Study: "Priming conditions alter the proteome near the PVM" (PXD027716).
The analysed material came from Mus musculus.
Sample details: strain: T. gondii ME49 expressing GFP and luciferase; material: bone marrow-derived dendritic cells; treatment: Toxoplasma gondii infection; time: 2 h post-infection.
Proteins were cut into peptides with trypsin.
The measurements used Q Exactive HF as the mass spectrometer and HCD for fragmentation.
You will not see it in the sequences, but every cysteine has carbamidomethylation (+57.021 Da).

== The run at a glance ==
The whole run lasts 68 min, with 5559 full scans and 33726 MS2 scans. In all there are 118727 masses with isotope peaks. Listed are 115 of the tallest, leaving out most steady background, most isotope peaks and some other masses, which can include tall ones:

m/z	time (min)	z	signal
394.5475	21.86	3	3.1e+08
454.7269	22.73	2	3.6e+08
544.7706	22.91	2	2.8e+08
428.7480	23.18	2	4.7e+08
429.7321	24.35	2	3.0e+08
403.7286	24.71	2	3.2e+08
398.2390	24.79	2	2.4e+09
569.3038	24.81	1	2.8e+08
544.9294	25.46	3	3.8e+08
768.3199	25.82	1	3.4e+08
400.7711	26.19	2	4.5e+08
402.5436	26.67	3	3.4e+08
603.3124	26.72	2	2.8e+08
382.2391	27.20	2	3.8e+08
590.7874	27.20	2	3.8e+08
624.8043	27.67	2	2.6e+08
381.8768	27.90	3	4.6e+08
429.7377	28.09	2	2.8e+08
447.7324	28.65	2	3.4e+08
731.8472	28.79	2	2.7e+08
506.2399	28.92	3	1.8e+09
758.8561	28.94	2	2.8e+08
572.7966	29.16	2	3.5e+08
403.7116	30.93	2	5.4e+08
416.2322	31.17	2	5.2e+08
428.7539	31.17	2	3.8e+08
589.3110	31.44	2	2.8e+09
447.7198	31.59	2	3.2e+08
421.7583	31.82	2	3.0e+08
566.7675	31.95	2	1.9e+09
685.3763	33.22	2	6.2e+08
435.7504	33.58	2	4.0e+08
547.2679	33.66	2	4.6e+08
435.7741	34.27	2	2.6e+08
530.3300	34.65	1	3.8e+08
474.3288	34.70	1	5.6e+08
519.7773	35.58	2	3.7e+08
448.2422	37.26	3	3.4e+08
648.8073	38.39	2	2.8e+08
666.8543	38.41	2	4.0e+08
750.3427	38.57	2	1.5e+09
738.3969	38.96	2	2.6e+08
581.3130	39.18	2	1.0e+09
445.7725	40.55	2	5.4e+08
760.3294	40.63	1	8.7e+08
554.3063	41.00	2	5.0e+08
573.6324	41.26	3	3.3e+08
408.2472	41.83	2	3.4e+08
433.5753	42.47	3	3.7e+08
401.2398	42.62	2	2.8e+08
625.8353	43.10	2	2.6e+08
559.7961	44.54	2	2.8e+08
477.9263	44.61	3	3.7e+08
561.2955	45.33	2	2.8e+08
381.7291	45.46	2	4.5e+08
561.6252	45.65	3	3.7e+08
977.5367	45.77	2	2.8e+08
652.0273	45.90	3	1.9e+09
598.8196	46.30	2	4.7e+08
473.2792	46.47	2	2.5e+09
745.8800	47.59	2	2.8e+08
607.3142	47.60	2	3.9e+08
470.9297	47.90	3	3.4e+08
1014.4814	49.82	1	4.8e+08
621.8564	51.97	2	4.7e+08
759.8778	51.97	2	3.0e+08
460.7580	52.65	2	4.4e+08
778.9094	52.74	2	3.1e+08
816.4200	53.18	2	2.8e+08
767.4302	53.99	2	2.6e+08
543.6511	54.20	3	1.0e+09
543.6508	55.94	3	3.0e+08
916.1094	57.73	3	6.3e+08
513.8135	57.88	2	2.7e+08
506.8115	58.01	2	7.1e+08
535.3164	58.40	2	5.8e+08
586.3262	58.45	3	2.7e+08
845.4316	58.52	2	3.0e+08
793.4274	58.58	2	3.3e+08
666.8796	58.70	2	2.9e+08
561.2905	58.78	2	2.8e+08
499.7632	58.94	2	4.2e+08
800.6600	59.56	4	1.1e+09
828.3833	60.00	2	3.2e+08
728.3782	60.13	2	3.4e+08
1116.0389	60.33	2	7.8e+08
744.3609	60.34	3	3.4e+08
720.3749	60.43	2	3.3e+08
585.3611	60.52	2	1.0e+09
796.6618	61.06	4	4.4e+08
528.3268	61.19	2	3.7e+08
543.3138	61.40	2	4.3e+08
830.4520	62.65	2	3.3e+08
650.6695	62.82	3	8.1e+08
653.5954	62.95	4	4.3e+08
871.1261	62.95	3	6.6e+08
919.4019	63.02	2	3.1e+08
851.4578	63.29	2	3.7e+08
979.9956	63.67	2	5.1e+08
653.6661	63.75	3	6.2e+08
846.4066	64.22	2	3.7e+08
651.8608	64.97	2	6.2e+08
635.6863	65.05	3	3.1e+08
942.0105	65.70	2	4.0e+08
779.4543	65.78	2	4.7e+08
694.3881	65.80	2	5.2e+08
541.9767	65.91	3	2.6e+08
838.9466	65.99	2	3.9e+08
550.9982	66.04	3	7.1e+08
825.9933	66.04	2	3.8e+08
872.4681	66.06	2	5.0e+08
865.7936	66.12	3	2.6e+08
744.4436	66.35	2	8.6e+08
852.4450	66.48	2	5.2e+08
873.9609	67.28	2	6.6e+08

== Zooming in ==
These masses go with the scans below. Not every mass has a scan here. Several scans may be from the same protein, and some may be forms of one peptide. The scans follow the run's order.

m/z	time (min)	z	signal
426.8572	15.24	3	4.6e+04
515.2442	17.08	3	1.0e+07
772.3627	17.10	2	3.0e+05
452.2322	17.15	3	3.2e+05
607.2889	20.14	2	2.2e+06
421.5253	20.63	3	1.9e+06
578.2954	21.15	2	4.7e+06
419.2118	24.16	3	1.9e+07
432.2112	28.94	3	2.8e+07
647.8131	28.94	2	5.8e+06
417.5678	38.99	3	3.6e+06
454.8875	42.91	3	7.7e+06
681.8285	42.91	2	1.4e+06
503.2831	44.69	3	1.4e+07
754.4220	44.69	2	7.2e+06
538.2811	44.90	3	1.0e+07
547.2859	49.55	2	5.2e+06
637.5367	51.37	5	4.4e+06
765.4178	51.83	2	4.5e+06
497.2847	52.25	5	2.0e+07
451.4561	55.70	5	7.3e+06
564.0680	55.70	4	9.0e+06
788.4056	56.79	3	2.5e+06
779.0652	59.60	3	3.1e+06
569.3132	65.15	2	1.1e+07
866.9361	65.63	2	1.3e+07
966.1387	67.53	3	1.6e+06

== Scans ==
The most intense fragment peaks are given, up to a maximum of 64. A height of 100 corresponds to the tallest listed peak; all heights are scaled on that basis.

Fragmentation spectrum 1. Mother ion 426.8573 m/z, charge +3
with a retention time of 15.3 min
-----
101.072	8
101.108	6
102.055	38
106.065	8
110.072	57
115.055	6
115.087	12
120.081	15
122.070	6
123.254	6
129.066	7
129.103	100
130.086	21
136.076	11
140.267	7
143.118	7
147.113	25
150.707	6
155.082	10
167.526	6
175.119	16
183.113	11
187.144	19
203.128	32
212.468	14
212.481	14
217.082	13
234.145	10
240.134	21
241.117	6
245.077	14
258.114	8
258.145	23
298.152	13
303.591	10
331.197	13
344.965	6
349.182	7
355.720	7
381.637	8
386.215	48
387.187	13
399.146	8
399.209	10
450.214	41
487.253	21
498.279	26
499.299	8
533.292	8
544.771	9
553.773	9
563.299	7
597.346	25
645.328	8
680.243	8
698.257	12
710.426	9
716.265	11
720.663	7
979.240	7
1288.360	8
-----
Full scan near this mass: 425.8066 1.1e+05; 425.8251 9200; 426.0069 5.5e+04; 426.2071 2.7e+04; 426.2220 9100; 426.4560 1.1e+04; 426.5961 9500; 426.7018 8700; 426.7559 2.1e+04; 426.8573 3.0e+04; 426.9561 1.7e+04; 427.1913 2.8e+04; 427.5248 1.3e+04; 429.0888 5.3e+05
Ions assigned:
175.12,y1
450.21,y4
563.30,y5
399.15,b3
716.27,b6
386.22,y4-CH4SO
499.30,y5-CH4SO
698.26,b6-H2O
102.06,imm. E
110.07,imm. H
First choice: TCHSETLGAM[+15.9949]R (confidence 0.90)
Source protein: 2'-5'-oligoadenylate synthase 3 (Oas3, Q8VI93)

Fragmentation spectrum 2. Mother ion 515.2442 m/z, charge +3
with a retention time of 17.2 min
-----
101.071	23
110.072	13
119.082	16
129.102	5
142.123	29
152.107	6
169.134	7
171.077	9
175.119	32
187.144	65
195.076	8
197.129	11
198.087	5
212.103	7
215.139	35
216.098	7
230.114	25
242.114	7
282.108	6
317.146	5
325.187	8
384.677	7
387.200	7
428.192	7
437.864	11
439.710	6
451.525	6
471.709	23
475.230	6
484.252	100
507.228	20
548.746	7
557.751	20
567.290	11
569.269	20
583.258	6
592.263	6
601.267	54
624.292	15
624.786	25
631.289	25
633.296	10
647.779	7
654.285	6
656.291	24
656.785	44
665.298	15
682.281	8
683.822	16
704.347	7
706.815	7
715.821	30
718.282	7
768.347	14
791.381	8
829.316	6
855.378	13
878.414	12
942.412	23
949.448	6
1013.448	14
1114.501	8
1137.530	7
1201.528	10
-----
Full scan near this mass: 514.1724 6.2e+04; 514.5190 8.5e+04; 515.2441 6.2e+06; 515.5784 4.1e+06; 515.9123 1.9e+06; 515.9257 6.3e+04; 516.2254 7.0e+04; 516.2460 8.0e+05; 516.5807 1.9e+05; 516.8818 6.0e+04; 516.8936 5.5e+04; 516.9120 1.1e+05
Ions assigned:
175.12,y1
387.20,y3
484.25,y4
631.29,y5
768.35,y6
384.68,y6++
855.38,y7
428.19,y7++
942.41,y8
471.71,y8++
1013.45,y9
507.23,y9++
1114.50,y10
557.75,y10++
1201.53,y11
601.27,y11++
665.30,y12++
715.82,y13++
215.14,b2
567.29,y5-CH4SO
704.35,y6-CH4SO
791.38,y7-CH4SO
878.41,y8-CH4SO
439.71,y8-CH4SO++
949.45,y9-CH4SO
475.23,y9-CH4SO++
548.75,y10-H2O++
1137.53,y11-CH4SO
569.27,y11-CH4SO++
592.26,y11-H2O++
633.30,y12-CH4SO++
656.29,y12-H2O++
656.79,y12-NH3++
683.82,y13-CH4SO++
706.82,y13-H2O++
197.13,b2-H2O
325.19,b3-H2O
187.14,a2
198.09,internal QS-H2O
212.10,internal TQ-H2O
216.10,internal QS
230.11,internal TQ
317.15,internal TQS
101.07,imm. Q
110.07,imm. H
First choice: ITQSTASSHM[+15.9949]PPDR (confidence 0.99)
Source protein: 2'-5'-oligoadenylate synthase 3 (Oas3, Q8VI93)

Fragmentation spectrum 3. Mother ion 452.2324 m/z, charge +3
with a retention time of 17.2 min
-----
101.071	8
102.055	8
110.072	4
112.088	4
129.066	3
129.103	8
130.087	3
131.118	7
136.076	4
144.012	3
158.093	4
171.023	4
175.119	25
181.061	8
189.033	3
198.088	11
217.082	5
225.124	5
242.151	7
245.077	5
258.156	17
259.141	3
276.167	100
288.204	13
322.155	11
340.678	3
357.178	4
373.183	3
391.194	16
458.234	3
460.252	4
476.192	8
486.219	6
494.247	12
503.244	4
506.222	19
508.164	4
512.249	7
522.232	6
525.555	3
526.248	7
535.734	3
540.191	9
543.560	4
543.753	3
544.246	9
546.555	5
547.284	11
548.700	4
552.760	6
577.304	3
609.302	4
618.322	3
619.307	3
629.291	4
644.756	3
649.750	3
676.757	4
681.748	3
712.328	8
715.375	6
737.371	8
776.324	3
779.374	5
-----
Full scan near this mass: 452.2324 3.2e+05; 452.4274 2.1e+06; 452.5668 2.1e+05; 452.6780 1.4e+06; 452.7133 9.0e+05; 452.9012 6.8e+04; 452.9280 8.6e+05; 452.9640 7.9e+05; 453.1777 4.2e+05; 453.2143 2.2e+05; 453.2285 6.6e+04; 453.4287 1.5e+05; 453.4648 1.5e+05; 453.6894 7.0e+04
Ions assigned:
175.12,y1
288.20,y2
460.25,y4
547.28,y5
618.32,y6
340.68,b8++
737.37,b9
158.09,y1-NH3
112.09,imm. R-NH3
First choice: RPAPSGGGGASGDLR (confidence 0.90)
Source protein: mRNA decay activator protein ZFP36L2 (Zfp36l2, P23949)

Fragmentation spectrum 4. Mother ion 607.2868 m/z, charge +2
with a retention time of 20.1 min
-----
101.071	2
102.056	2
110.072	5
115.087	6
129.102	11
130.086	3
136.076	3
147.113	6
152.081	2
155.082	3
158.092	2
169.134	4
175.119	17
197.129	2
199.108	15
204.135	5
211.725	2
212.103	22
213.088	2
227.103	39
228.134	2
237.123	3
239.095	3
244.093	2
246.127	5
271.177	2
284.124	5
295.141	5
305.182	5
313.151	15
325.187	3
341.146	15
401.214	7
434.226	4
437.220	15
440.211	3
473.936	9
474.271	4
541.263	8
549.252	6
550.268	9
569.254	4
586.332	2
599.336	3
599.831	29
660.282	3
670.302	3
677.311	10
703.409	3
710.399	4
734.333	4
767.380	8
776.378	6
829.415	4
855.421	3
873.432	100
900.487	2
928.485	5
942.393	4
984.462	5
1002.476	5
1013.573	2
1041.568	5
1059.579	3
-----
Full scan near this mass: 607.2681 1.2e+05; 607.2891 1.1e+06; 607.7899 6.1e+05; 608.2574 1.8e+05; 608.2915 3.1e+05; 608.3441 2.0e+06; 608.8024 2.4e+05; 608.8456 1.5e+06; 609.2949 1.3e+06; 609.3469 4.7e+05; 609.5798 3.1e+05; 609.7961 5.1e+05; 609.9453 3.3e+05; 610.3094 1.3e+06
Ions assigned:
147.11,y1
204.14,y2
305.18,y3
434.23,y4
549.25,y5
677.31,y6
776.38,y7
873.43,y8
437.22,y8++
1002.48,y9
550.27,y10++
212.10,b3
341.15,b4
129.10,y1-H2O
130.09,y1-NH3
660.28,y6-NH3
855.42,y8-H2O
984.46,y9-H2O
541.26,y10-H2O++
313.15,a4
155.08,internal GP
169.13,internal PV-CO
197.13,internal PV
199.11,internal PE-CO
227.10,internal PE
228.13,internal VQ
244.09,internal QD
284.12,internal GPE
325.19,internal PVQ
440.21,internal PVQD
569.25,internal PVQDE
670.30,internal PVQDET
101.07,imm. Q
102.06,imm. E
First choice: GGPEPVQDETGK (confidence 0.99)
Source protein: Signal-induced proliferation-associated protein 1 (Sipa1, P46062)

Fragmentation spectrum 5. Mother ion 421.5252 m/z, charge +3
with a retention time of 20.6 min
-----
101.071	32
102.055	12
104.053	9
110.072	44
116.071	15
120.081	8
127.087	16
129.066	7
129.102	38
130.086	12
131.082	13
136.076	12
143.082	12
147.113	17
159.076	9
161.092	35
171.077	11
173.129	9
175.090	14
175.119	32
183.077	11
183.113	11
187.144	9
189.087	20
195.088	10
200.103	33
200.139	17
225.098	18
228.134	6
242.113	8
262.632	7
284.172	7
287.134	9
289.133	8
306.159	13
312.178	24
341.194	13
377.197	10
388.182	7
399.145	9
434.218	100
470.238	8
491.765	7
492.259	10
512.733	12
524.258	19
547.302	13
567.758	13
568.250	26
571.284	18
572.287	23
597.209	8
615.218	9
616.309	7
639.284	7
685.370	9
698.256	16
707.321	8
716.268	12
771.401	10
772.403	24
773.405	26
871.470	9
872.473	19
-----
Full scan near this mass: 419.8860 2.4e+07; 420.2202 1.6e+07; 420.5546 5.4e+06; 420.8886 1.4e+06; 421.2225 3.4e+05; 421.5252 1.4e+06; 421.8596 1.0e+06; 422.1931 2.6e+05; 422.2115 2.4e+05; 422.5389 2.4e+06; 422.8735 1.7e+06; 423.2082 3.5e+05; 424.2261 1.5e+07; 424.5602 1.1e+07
Relative to scan 1, this peptide measures about 16.00 Da lighter. Recurring here: that scan's b3, b6 and y1. Shifted by that mass: that scan's y4 to 434.22, y5 to 547.30.
Ions assigned:
175.12,y1
306.16,y2
377.20,y3
434.22,y4
547.30,y5
399.15,b3
615.22,b5
716.27,b6
289.13,y2-NH3
597.21,b5-H2O
698.26,b6-H2O
102.06,imm. E
104.05,imm. M
110.07,imm. H
First choice: TCHSETLGAMR (confidence 0.99)
Source protein: 2'-5'-oligoadenylate synthase 3 (Oas3, Q8VI93)

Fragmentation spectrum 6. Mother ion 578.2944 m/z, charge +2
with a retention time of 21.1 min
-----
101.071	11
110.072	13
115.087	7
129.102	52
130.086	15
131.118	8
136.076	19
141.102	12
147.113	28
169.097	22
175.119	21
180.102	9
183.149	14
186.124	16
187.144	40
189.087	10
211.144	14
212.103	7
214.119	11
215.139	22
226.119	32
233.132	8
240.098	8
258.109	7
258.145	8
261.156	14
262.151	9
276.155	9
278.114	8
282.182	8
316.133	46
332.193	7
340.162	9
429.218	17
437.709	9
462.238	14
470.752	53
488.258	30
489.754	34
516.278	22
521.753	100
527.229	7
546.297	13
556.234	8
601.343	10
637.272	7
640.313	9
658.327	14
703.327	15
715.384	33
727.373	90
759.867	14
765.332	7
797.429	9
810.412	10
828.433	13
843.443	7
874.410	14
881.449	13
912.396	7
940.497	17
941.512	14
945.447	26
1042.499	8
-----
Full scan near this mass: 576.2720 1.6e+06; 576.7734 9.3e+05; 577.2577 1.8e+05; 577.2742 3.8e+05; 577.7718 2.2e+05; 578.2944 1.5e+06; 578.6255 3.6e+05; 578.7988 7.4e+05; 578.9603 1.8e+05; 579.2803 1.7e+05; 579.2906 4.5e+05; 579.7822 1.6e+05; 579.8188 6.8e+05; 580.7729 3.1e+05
Ions assigned:
147.11,y1
261.16,y2
332.19,y3
516.28,y5
727.37,y7
874.41,y8
437.71,y8++
945.45,y9
1042.50,y10
521.75,y10++
211.14,b2
282.18,b3
429.22,b4
640.31,b6
129.10,y1-H2O
130.09,y1-NH3
810.41,y8-CH4SO
881.45,y9-CH4SO
489.75,y10-CH4SO++
183.15,a2
546.30,parent-CH4SO++
316.13,internal PAM[+15.9949]
527.23,internal PAM[+15.9949]PN
First choice: IPAM[+15.9949]PNPSANK (confidence 0.99)
Source protein: 2'-5'-oligoadenylate synthase 3 (Oas3, Q8VI93)

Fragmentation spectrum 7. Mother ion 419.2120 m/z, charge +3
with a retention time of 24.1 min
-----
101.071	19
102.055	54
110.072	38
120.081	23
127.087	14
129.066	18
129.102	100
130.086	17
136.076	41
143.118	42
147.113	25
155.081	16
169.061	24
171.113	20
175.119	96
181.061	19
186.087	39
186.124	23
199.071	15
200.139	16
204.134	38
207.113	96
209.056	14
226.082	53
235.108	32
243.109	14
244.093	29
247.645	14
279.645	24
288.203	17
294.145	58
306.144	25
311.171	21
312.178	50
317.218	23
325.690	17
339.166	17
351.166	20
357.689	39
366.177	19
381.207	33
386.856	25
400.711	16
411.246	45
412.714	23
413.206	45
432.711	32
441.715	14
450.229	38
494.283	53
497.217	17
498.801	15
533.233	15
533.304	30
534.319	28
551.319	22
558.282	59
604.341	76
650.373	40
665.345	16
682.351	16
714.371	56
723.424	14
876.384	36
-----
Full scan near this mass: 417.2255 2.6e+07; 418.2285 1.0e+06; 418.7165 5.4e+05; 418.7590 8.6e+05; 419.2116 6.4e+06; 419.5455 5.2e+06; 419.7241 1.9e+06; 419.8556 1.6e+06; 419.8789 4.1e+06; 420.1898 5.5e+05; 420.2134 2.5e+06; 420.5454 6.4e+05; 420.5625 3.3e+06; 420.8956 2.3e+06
Ions assigned:
175.12,y1
312.18,y2
411.25,y3
558.28,y4
279.65,y4++
714.37,y6
357.69,y6++
450.23,y8++
244.09,b2
494.28,y4-CH4SO
247.65,y4-CH4SO++
650.37,y6-CH4SO
325.69,y6-CH4SO++
441.72,y8-NH3++
226.08,b2-H2O
339.17,b3-H2O
102.06,a1
413.21,parent-H2O+++
243.11,internal GQG
101.07,imm. Q
110.07,imm. H
First choice: ENLGQGVM[+15.9949]VHR (confidence 0.99)
Source protein: Epoxide hydrolase 1 (Ephx1, Q9D379)

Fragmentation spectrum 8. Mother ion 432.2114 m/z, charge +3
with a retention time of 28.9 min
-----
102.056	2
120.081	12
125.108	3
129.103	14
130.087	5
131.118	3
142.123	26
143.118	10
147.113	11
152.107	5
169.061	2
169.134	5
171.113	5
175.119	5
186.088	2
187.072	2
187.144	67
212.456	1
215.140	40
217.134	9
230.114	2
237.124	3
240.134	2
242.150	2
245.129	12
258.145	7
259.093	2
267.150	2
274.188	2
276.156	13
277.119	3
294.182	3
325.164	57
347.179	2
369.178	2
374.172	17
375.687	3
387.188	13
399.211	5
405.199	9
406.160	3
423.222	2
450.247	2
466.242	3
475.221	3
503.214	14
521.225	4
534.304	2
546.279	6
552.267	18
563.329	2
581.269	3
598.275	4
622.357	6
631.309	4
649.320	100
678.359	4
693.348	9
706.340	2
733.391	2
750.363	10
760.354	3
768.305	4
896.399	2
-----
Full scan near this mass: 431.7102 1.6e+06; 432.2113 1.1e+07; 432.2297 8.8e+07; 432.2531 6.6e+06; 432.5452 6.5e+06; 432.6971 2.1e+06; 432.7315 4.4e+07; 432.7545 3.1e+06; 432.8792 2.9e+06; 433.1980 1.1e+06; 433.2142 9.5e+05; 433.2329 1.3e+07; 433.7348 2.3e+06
Ions assigned:
147.11,y1
276.16,y2
423.22,y3
768.31,y6
896.40,y7
598.28,y10++
130.09,y1-NH3
521.23,y4-NH3
129.10,a2
258.15,a3
102.06,imm. E
120.08,imm. F
First choice: VGELKDDDFEK (confidence 0.90)
Source protein: Dual specificity mitogen-activated protein kinase kinase 1 (Map2k1, P31938)

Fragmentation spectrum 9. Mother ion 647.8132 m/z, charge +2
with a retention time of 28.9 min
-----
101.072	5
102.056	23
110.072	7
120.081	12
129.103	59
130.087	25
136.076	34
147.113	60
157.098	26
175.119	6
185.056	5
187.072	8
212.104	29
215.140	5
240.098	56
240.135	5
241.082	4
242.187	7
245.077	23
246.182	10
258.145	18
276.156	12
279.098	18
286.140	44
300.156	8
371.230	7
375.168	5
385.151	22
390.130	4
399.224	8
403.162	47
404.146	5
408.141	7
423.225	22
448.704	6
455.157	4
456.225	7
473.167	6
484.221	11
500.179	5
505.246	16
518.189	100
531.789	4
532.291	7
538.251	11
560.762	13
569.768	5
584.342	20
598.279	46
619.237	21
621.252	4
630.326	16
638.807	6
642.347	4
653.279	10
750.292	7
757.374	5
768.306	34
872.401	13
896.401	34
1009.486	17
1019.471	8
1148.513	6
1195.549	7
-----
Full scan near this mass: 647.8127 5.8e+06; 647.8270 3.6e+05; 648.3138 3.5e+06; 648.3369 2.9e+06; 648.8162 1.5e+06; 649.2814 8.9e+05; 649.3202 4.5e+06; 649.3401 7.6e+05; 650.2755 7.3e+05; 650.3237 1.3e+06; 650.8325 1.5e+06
Same neutral mass as scan 8, at another charge and at about the same time. Recurring here: that scan's y1, y2, y3, y6, y7 and y10++.
Ions assigned:
147.11,y1
276.16,y2
423.23,y3
538.25,y4
653.28,y5
768.31,y6
896.40,y7
448.70,y7++
1009.49,y8
505.25,y8++
569.77,y9++
1195.55,y10
598.28,y10++
157.10,b2
286.14,b3
399.22,b4
642.35,b6
757.37,b7
872.40,b8
1019.47,b9
1148.51,b10
130.09,y1-NH3
750.29,y6-H2O
560.76,y9-H2O++
129.10,a2
258.15,a3
371.23,a4
638.81,parent-H2O++
187.07,internal GE
242.19,internal LK
300.16,internal GEL
102.06,imm. E
120.08,imm. F
First choice: VGELKDDDFEK (confidence 0.99)
Source protein: Dual specificity mitogen-activated protein kinase kinase 1 (Map2k1, P31938)

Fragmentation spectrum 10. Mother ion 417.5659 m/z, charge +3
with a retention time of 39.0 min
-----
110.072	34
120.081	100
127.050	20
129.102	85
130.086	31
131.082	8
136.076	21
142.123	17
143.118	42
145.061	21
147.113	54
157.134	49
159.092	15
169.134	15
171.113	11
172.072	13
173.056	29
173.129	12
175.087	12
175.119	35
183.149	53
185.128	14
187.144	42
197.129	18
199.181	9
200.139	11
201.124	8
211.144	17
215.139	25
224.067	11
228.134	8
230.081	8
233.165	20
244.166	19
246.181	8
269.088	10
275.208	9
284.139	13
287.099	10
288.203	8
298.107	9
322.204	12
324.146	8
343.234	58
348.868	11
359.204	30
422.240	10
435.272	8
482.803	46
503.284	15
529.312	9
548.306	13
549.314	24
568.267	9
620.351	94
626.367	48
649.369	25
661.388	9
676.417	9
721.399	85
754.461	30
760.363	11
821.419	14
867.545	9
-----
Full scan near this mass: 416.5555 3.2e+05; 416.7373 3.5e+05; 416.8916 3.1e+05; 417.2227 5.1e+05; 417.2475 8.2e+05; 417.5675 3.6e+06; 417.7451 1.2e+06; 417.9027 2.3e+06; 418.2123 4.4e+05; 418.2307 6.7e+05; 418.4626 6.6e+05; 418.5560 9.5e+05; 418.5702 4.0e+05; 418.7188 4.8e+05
Ions assigned:
147.11,y1
246.18,y2
343.23,y3
529.31,y4
626.37,y5
754.46,y6
867.55,y7
482.80,y8++
322.20,y8+++
173.06,b2
287.10,b3
129.10,y1-H2O
130.09,y1-NH3
269.09,b3-H2O
145.06,a2
159.09,imm. W
First choice: DGNPIKPWPVK (confidence 0.90)
Source protein: 2'-5'-oligoadenylate synthase 3 (Oas3, Q8VI93)

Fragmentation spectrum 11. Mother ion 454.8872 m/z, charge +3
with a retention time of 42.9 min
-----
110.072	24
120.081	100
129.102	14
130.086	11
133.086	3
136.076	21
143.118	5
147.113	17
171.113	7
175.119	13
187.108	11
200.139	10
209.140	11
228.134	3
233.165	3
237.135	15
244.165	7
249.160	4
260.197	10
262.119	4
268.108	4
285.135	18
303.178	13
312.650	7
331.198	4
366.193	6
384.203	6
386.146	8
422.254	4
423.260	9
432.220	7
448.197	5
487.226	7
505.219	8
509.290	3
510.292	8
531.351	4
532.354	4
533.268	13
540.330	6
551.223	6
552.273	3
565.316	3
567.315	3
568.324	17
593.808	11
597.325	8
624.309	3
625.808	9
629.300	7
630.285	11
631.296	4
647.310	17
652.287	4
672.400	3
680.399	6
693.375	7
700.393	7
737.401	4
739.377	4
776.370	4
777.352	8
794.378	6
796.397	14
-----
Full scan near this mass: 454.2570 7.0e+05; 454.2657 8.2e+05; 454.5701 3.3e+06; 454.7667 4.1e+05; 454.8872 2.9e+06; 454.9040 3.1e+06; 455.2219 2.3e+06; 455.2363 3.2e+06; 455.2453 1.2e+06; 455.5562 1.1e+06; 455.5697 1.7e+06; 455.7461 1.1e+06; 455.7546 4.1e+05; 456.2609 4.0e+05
Ions assigned:
147.11,y1
260.20,y2
423.26,y3
510.29,y4
597.33,y5
285.14,b2
448.20,b3
505.22,b4
652.29,b5
129.10,y1-H2O
130.09,y1-NH3
262.12,internal FN
110.07,imm. H
120.08,imm. F
136.08,imm. Y
First choice: FHYGFNSSYLK (confidence 0.99)
Source protein: Epoxide hydrolase 1 (Ephx1, Q9D379)
Looks chimeric with: HVFAIFNTEQR (3+), giving y1 175.12, b2 237.14, y2 303.18, b3 384.20, y3 432.22, y4 533.27, b5 568.32, y5 647.31, y6 794.38

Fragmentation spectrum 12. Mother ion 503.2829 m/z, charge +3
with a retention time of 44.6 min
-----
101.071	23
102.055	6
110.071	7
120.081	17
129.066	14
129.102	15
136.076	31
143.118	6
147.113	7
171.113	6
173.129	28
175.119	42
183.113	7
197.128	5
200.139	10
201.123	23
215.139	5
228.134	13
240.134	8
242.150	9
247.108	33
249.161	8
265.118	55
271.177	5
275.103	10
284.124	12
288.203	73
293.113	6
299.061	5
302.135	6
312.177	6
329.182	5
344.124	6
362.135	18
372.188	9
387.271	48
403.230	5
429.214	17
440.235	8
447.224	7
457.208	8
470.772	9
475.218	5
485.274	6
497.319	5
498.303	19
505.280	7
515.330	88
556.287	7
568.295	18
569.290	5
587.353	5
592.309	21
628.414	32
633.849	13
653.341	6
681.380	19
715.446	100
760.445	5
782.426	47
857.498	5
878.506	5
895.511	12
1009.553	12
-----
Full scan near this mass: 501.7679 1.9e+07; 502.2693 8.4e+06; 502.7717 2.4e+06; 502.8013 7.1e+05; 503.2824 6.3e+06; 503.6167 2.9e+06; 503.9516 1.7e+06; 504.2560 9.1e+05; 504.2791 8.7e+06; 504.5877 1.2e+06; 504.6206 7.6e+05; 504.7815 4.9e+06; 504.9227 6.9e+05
Ions assigned:
175.12,y1
312.18,y2
440.24,y3
568.30,y4
681.38,y5
782.43,y6
895.51,y7
1009.55,y8
505.28,y8++
633.85,y11++
129.07,b2
242.15,b3
101.07,a2
329.18,internal NIT
372.19,internal GSLN
110.07,imm. H
First choice: GALGSLNITLQQHR (confidence 0.99)
Source protein: 2'-5'-oligoadenylate synthase 3 (Oas3, Q8VI93)

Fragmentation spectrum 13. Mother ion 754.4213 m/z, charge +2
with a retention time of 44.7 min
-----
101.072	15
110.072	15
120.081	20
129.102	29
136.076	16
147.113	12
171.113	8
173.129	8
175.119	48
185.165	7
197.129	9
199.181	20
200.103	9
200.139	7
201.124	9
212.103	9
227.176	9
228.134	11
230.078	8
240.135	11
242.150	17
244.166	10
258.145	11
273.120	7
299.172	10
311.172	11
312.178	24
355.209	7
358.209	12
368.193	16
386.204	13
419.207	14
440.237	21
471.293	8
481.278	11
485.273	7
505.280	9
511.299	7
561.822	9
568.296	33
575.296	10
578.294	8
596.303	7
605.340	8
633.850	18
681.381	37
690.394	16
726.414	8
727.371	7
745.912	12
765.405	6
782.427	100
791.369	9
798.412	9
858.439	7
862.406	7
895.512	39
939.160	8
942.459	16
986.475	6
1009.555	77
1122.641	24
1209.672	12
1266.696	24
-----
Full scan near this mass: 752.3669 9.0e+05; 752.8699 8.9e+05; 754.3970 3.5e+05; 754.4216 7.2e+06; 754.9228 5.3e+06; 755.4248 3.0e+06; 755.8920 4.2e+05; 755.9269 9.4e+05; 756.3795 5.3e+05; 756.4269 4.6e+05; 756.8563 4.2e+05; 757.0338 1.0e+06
Same neutral mass as scan 12, in a different charge state and at about the same time. The peaks in common include scan 12's y3, y4, y5, y6, y7, y8, y8++ and y11++.
Ions assigned:
175.12,y1
312.18,y2
440.24,y3
568.30,y4
681.38,y5
782.43,y6
895.51,y7
1009.56,y8
505.28,y8++
1122.64,y9
561.82,y9++
1209.67,y10
605.34,y10++
1266.70,y11
633.85,y11++
690.39,y12++
242.15,b3
299.17,b4
386.20,b5
726.41,b8
765.41,y6-NH3
368.19,b5-H2O
481.28,b6-H2O
596.30,b7-NH3
101.07,a2
358.21,a5
745.91,parent-NH3++
171.11,internal LG
173.13,internal SL-CO
200.14,internal LN-CO
201.12,internal SL
228.13,internal LN
240.14,internal LGS-H2O
258.15,internal LGS
110.07,imm. H
First choice: GALGSLNITLQQHR (confidence 0.99)
Source protein: 2'-5'-oligoadenylate synthase 3 (Oas3, Q8VI93)

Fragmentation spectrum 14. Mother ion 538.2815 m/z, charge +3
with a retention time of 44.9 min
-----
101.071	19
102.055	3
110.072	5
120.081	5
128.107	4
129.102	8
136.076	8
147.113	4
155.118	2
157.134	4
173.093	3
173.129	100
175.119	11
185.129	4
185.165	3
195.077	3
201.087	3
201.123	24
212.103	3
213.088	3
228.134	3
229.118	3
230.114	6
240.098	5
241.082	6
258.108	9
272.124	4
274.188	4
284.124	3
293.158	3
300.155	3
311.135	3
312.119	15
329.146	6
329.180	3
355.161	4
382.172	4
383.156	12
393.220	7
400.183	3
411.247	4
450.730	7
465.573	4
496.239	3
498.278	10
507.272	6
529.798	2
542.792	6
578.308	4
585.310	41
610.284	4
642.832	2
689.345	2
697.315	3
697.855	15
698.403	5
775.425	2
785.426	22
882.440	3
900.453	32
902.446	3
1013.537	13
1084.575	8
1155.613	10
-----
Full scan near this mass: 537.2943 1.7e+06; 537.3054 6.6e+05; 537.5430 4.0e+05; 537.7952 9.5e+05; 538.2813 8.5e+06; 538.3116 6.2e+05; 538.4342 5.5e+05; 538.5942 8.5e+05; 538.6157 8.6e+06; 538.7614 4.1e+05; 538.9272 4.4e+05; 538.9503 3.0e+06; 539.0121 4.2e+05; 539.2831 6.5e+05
Ions assigned:
175.12,y1
274.19,y2
411.25,y3
498.28,y4
585.31,y5
293.16,y5++
785.43,y7
393.22,y7++
900.45,y8
450.73,y8++
1013.54,y9
507.27,y9++
1084.58,y10
542.79,y10++
1155.61,y11
578.31,y11++
642.83,y12++
201.12,b2
329.18,b3
882.44,y8-H2O
697.86,y13-H2O++
173.13,a2
157.13,internal AL-CO
173.09,internal EA-CO
185.13,internal AL
201.09,internal EA
228.13,internal VQ
229.12,internal LD
230.11,internal QE-CO
240.10,internal QE-H2O
258.11,internal QE
272.12,internal EAA
300.16,internal ALD
311.14,internal QEA-H2O
329.15,internal QEA
400.18,internal QEAA
101.07,imm. Q
102.06,imm. E
110.07,imm. H
First choice: TVQEAALDSISSHVR (confidence 0.99)
Source protein: 2'-5'-oligoadenylate synthase 3 (Oas3, Q8VI93)

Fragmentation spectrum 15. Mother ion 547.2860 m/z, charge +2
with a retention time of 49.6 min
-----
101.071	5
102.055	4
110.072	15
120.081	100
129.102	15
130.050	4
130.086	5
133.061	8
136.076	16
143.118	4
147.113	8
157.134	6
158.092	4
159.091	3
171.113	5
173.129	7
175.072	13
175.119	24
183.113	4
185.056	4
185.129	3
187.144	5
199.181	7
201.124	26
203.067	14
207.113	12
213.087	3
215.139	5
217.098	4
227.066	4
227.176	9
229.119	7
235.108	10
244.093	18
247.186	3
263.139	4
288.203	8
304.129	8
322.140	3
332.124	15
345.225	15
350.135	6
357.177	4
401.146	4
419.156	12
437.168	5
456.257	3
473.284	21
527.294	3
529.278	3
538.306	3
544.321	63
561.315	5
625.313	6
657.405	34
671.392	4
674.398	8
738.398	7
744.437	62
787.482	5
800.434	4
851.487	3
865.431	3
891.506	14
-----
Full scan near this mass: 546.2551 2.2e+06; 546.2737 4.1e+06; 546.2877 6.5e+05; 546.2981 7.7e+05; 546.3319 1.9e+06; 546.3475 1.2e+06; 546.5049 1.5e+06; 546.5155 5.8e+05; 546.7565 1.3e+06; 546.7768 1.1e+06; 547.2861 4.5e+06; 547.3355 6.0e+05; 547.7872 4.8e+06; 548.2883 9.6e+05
Ions assigned:
175.12,y1
288.20,y2
345.23,y3
473.28,y4
544.32,y5
657.41,y6
744.44,y7
891.51,y8
203.07,b2
350.14,b3
437.17,b4
158.09,y1-NH3
456.26,y4-NH3
527.29,y5-NH3
185.06,b2-H2O
332.12,b3-H2O
419.16,b4-H2O
175.07,a2
322.14,a3
143.12,internal GL-CO
157.13,internal LA-CO
171.11,internal GL
173.13,internal SL-CO
183.11,internal SL-H2O
185.13,internal LA
201.12,internal SL
207.11,internal SF-CO
217.10,internal SF-H2O
235.11,internal SF
101.07,imm. Q
120.08,imm. F
First choice: DSFSLAQGLR (confidence 0.99)
Source protein: 2'-5'-oligoadenylate synthase 3 (Oas3, Q8VI93)

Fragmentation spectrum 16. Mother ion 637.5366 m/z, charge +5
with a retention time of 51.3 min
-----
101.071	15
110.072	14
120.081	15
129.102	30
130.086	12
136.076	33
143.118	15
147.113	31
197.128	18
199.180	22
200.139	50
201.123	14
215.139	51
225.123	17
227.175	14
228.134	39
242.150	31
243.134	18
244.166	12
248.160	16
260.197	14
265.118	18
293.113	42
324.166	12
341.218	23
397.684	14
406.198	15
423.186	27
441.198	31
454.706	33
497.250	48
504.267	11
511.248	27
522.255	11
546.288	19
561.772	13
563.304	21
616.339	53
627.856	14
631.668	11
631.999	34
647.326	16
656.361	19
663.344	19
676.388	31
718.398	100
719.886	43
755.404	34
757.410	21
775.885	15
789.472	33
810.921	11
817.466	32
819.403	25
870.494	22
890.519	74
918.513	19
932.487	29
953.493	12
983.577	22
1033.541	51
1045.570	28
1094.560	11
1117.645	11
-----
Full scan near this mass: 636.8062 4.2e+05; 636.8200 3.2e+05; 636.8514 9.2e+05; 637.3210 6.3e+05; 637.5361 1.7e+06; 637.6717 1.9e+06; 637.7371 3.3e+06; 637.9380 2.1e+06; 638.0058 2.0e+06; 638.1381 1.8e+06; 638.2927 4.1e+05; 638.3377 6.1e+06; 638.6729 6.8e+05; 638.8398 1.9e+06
Ions assigned:
147.11,y1
663.34,y12++
719.89,y13++
755.40,y14++
953.49,y18++
242.15,b3
129.10,y1-H2O
130.09,y1-NH3
810.92,y15-NH3++
101.07,a2
110.07,imm. H
136.08,imm. Y
First choice: AGILDLGHPIYQGPNQALEDNKGHLAVQSK (confidence 0.60)
Source protein: 2'-5'-oligoadenylate synthase 3 (Oas3, Q8VI93), if the peptide is right
Looks chimeric with: ELDTVTLEDIK (2+), giving b2 243.13, y2 260.20, y4 504.27, y6 718.40, y7 817.47, y8 918.51, y9 1033.54

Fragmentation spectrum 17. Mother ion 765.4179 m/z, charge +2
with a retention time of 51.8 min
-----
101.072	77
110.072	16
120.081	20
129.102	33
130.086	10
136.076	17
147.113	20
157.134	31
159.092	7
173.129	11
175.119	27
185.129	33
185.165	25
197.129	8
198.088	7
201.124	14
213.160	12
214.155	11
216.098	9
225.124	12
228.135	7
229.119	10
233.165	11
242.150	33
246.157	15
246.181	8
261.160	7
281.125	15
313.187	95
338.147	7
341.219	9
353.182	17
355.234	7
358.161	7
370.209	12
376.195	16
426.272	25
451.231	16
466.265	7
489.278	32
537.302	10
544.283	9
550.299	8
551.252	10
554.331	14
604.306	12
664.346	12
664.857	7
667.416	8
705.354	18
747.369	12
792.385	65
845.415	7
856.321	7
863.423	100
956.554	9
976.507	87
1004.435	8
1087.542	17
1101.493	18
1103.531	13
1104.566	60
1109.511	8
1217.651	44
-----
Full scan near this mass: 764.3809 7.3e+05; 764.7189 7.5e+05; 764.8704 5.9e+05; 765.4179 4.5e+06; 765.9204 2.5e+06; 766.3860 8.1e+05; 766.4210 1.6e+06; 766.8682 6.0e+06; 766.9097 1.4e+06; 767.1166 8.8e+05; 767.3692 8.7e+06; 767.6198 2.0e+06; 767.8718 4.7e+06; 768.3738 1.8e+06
Ions assigned:
175.12,y1
376.20,y3
489.28,y4
604.31,y5
705.35,y6
792.39,y7
863.42,y8
976.51,y9
1104.57,y10
1217.65,y11
185.13,b2
313.19,b3
426.27,b4
554.33,b5
667.42,b6
845.42,y8-H2O
1087.54,y10-NH3
537.30,b5-NH3
157.13,a2
173.13,internal LS-CO
201.12,internal LS
214.16,internal LQ-CO
229.12,internal DL
242.15,internal LQ
355.23,internal LQL
370.21,internal QLQ
101.07,imm. Q
First choice: ALQLQLASTDLSNR (confidence 0.99)
Source protein: 2'-5'-oligoadenylate synthase 3 (Oas3, Q8VI93)

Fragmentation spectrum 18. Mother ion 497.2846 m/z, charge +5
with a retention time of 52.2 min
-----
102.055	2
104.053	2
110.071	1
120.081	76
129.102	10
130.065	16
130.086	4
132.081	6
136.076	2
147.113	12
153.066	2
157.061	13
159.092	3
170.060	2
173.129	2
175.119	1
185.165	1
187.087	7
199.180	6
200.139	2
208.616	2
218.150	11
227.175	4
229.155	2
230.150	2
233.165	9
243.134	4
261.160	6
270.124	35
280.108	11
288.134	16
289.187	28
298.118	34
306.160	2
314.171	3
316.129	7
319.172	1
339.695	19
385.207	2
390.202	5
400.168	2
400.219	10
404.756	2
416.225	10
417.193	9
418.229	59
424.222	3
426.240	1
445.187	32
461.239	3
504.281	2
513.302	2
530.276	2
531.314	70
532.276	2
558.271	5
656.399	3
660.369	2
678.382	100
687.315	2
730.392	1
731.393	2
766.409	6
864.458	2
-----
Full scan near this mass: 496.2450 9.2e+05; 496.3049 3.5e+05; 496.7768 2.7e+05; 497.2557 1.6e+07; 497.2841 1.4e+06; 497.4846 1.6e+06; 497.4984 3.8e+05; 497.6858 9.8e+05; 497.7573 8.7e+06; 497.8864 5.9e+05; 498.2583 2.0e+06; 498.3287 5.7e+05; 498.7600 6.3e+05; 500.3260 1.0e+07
Ions assigned:
175.12,y1
319.17,y3
416.23,y4
208.62,y4++
426.24,y8++
230.15,b2
504.28,b9++
531.31,y10-NH3++
102.06,imm. E
110.07,imm. H
120.08,imm. F
First choice: TKIEGLDIHFIHVKPPQLPSGR (confidence 0.90)
Source protein: Epoxide hydrolase 1 (Ephx1, Q9D379)
Looks chimeric with: EWFLEAAK (2+), giving y1 147.11, y2 218.15, y3 289.19, b2 316.13, y4 418.23, y6 678.38, y7 864.46

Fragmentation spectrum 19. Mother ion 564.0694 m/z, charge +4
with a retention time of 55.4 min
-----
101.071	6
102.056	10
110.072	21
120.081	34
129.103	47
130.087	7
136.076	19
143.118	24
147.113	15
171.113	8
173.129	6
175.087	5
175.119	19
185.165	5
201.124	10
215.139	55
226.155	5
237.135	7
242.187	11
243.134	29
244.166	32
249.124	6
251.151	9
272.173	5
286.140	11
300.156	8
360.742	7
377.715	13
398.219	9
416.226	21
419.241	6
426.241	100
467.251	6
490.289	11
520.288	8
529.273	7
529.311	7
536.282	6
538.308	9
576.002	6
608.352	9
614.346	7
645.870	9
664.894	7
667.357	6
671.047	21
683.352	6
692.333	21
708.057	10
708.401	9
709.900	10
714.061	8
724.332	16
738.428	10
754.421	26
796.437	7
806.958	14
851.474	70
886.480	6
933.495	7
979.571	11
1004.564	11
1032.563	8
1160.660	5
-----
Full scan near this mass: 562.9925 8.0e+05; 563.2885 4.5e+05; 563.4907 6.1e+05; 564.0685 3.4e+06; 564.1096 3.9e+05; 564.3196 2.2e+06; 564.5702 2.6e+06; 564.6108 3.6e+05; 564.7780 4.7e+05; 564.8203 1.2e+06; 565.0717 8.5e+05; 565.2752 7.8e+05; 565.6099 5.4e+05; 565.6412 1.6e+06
Compared with scan 18, the neutral mass is about 229.14 Da lighter. Recurring here: that scan's y1, y4 and y8++.
Ions assigned:
175.12,y1
416.23,y4
529.31,y5
754.42,y7
377.72,y7++
851.47,y8
426.24,y8++
979.57,y9
490.29,y9++
608.35,y11++
664.89,y12++
738.43,y13++
806.96,y14++
538.31,y14+++
576.00,y15+++
614.35,y16+++
671.05,y18+++
714.06,y19+++
243.13,b2
300.16,b3
398.22,y4-H2O
215.14,a2
143.12,internal GL-CO
171.11,internal GL
226.16,internal KP
237.14,internal HV
251.15,internal IH
286.14,internal GLD
101.07,imm. Q
102.06,imm. E
110.07,imm. H
120.08,imm. F
First choice: IEGLDIHFIHVKPPQLPSGR (confidence 0.99)
Source protein: Epoxide hydrolase 1 (Ephx1, Q9D379)

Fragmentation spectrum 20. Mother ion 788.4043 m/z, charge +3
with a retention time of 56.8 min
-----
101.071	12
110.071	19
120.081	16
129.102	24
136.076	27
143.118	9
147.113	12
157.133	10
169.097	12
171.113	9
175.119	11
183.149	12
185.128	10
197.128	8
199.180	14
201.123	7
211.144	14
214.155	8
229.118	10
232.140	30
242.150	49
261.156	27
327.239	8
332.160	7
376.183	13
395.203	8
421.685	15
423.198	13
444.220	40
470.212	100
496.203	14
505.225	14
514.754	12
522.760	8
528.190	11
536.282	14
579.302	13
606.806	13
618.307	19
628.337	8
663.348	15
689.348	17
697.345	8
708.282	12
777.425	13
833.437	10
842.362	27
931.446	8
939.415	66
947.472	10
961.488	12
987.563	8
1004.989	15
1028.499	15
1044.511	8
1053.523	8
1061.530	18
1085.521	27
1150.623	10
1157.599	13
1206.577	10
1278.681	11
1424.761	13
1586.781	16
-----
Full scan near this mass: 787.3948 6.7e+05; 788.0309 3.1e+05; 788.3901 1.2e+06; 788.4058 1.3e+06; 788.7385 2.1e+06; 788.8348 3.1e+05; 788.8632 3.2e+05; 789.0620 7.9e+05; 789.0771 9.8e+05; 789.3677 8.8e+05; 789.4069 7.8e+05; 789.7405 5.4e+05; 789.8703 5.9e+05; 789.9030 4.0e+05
Ions assigned:
147.11,y1
261.16,y2
376.18,y3
505.23,y4
618.31,y5
689.35,y6
931.45,y8
1028.50,y9
514.75,y9++
1085.52,y10
1586.78,y14
947.47,y17++
1004.99,y18++
1061.53,y19++
242.15,b3
777.43,b8
987.56,b10
1150.62,b11
1278.68,b12
129.10,y1-H2O
101.07,a2
214.16,a3
423.20,internal DLGH
110.07,imm. H
136.08,imm. Y
First choice: AGILDLGHPIYQGPNQALEDNK (confidence 0.99)
Source protein: 2'-5'-oligoadenylate synthase 3 (Oas3, Q8VI93)

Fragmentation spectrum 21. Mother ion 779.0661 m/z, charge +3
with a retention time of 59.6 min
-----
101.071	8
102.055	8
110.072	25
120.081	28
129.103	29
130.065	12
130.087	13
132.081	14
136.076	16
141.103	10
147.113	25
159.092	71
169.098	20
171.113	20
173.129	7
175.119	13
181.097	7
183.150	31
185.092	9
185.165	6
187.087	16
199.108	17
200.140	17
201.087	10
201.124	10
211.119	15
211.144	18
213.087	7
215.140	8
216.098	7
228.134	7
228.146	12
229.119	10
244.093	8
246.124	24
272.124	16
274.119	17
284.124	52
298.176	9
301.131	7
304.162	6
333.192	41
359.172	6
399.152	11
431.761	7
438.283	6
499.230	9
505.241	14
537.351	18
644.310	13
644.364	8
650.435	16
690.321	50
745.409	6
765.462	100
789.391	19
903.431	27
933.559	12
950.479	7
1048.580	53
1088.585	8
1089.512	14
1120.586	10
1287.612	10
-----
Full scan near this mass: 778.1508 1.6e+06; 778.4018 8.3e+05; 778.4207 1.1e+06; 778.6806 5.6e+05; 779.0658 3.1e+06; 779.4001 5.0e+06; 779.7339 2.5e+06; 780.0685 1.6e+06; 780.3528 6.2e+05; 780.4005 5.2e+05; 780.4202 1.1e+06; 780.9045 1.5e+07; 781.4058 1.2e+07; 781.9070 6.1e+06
Ions assigned:
147.11,y1
333.19,y2
505.24,y4
690.32,y6
789.39,y7
903.43,y8
1089.51,y9
1287.61,y11
644.31,y11++
228.15,b2
438.28,b4
537.35,b5
650.44,b6
765.46,b7
431.76,b8++
933.56,b9
1048.58,b10
129.10,y1-H2O
130.09,y1-NH3
216.10,y3-NH3++
211.12,b2-NH3
141.10,internal PA-CO
169.10,internal PA
171.11,internal PT-CO
181.10,internal PT-H2O
183.15,internal PL-CO
185.09,internal DP-CO
199.11,internal PT
201.12,internal LD-CO
211.14,internal PL
213.09,internal DP
229.12,internal LD
284.12,internal DPA
301.13,internal WN
399.15,internal DPAD
499.23,internal PTWN
101.07,imm. Q
159.09,imm. W
First choice: ARPLVLDPADPTWNVGQGDWK (confidence 0.99)
Source protein: 2'-5'-oligoadenylate synthase 3 (Oas3, Q8VI93)

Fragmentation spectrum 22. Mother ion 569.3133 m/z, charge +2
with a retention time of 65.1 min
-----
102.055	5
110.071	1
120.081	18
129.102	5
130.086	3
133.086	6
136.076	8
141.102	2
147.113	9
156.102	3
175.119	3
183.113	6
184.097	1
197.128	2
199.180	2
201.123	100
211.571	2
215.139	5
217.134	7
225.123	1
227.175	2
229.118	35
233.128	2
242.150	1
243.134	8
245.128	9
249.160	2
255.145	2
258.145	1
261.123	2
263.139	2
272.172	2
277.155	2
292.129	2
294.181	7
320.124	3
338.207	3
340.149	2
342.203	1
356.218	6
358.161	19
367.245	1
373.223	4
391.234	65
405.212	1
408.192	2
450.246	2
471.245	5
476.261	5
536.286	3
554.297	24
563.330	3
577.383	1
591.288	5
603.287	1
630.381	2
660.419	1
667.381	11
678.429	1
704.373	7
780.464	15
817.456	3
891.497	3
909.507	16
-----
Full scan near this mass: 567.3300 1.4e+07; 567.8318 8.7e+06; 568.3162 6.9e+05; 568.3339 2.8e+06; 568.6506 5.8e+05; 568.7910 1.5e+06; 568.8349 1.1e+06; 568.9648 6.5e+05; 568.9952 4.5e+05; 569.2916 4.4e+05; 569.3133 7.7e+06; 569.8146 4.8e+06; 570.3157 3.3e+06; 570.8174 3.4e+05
Ions assigned:
147.11,y1
294.18,y2
391.23,y3
554.30,y4
667.38,y5
780.46,y6
909.51,y7
229.12,b2
358.16,b3
471.25,b4
129.10,y1-H2O
130.09,y1-NH3
277.16,y2-NH3
373.22,y3-H2O
536.29,y4-H2O
891.50,y7-H2O
340.15,b3-H2O
201.12,a2
199.18,internal LL-CO
215.14,internal LE-CO
217.13,internal PF-CO
225.12,internal LE-H2O
227.18,internal LL
233.13,internal YP-CO
243.13,internal LE
245.13,internal PF
261.12,internal YP
338.21,internal LEL-H2O
356.22,internal LEL
408.19,internal YPF
102.06,imm. E
120.08,imm. F
136.08,imm. Y
First choice: DLELLYPFK (confidence 0.99)
Source protein: Epoxide hydrolase 1 (Ephx1, Q9D379)
Looks chimeric with: RPLPLTFSDLLQFR (3+), giving y1 175.12, b3 367.25, y3 450.25, y4 563.33, b5 577.38, b6 678.43

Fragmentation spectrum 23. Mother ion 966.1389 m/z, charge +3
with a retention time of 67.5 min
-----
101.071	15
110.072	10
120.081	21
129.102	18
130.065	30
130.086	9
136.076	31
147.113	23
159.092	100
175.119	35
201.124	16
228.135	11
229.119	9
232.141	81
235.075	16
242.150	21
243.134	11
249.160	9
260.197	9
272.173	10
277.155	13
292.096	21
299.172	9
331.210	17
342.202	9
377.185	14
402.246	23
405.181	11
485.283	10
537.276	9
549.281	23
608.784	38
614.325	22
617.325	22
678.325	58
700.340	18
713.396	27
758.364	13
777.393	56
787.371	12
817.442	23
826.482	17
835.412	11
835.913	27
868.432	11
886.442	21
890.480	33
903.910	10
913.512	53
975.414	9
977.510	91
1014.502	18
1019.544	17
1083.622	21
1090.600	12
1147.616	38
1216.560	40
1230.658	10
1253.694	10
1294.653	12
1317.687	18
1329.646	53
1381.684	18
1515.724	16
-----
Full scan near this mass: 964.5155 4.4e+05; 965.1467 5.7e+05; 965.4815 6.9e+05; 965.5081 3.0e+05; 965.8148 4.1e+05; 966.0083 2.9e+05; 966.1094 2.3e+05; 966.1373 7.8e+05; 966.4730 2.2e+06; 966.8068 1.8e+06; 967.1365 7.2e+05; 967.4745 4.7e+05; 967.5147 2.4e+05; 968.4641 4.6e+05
Ions assigned:
175.12,y1
232.14,y2
331.21,y3
402.25,y4
549.28,y5
678.33,y6
777.39,y7
890.48,y8
977.51,y9
1090.60,y10
1147.62,y11
1294.65,y12
1381.68,y13
242.15,b2
299.17,b3
537.28,b5
700.34,b6
787.37,b7
886.44,b8
1014.50,b9
1216.56,b11
608.78,b11++
1329.65,b12
1515.72,b13
758.36,b13++
903.91,b16++
485.28,y5-CH4SO
614.33,y6-CH4SO
713.40,y7-CH4SO
826.48,y8-CH4SO
913.51,y9-CH4SO
1083.62,y11-CH4SO
1230.66,y12-CH4SO
1317.69,y13-CH4SO
868.43,b8-H2O
201.12,internal LS
228.14,internal VQ
229.12,internal DI
235.08,internal SM[+15.9949]
292.10,internal SM[+15.9949]G
342.20,internal LVE
405.18,internal SM[+15.9949]GL
101.07,imm. Q
110.07,imm. H
136.08,imm. Y
159.09,imm. W
First choice: LQGTHYSVQSDIWSM[+15.9949]GLSLVEM[+15.9949]AVGR (confidence 0.99)
Source protein: Dual specificity mitogen-activated protein kinase kinase 1 (Map2k1, P31938)

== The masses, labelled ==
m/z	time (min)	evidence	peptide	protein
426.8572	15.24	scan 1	TCHSETLGAM[+15.9949]R	Oas3
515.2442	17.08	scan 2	ITQSTASSHM[+15.9949]PPDR	Oas3
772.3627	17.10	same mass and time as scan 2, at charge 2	ITQSTASSHM[+15.9949]PPDR	Oas3
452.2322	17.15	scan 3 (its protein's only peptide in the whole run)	RPAPSGGGGASGDLR	Zfp36l2 (rests on one peptide)
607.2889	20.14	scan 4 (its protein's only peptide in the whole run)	GGPEPVQDETGK	Sipa1 (rests on one peptide)
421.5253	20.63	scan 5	TCHSETLGAMR	Oas3
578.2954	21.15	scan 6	IPAM[+15.9949]PNPSANK	Oas3
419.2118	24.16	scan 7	ENLGQGVM[+15.9949]VHR	Ephx1
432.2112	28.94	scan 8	VGELKDDDFEK	Map2k1
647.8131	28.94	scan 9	VGELKDDDFEK	Map2k1
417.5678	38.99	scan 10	DGNPIKPWPVK	Oas3
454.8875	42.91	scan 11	FHYGFNSSYLK	Ephx1
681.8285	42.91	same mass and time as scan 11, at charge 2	FHYGFNSSYLK	Ephx1
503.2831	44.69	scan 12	GALGSLNITLQQHR	Oas3
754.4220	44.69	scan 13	GALGSLNITLQQHR	Oas3
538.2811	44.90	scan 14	TVQEAALDSISSHVR	Oas3
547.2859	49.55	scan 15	DSFSLAQGLR	Oas3
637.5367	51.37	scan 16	AGILDLGHPIYQGPNQALEDNKGHLAVQSK (uncertain)	Oas3, if the peptide is right
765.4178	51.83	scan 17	ALQLQLASTDLSNR	Oas3
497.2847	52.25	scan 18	TKIEGLDIHFIHVKPPQLPSGR	Ephx1
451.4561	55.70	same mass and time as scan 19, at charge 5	IEGLDIHFIHVKPPQLPSGR	Ephx1
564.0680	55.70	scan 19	IEGLDIHFIHVKPPQLPSGR	Ephx1
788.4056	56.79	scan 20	AGILDLGHPIYQGPNQALEDNK	Oas3
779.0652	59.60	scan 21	ARPLVLDPADPTWNVGQGDWK	Oas3
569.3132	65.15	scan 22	DLELLYPFK	Ephx1
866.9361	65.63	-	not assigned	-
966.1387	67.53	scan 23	LQGTHYSVQSDIWSM[+15.9949]GLSLVEM[+15.9949]AVGR	Map2k1

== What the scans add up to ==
- Scans 1, 2, 5, 6, 10, 12, 13, 14, 15, 17, 20 and 21: 10 peptides of 2'-5'-oligoadenylate synthase 3 (Oas3, Q8VI93). These scans cover residues 31-44, 91-101, 242-251, 346-367, 395-405, 418-446, 578-591, 745-765 and 1125-1135 of its 1138 residues. Scan 16 may belong here too.
- Scans 7, 11, 18, 19 and 22: 5 peptides of Epoxide hydrolase 1 (Ephx1, Q9D379). These scans cover residues 81-91, 118-139, 278-286 and 376-386 of its 455 residues.
- Scans 8, 9 and 23: 2 peptides of Dual specificity mitogen-activated protein kinase kinase 1 (Map2k1, P31938). These scans cover residues 60-70 and 235-260 of its 393 residues.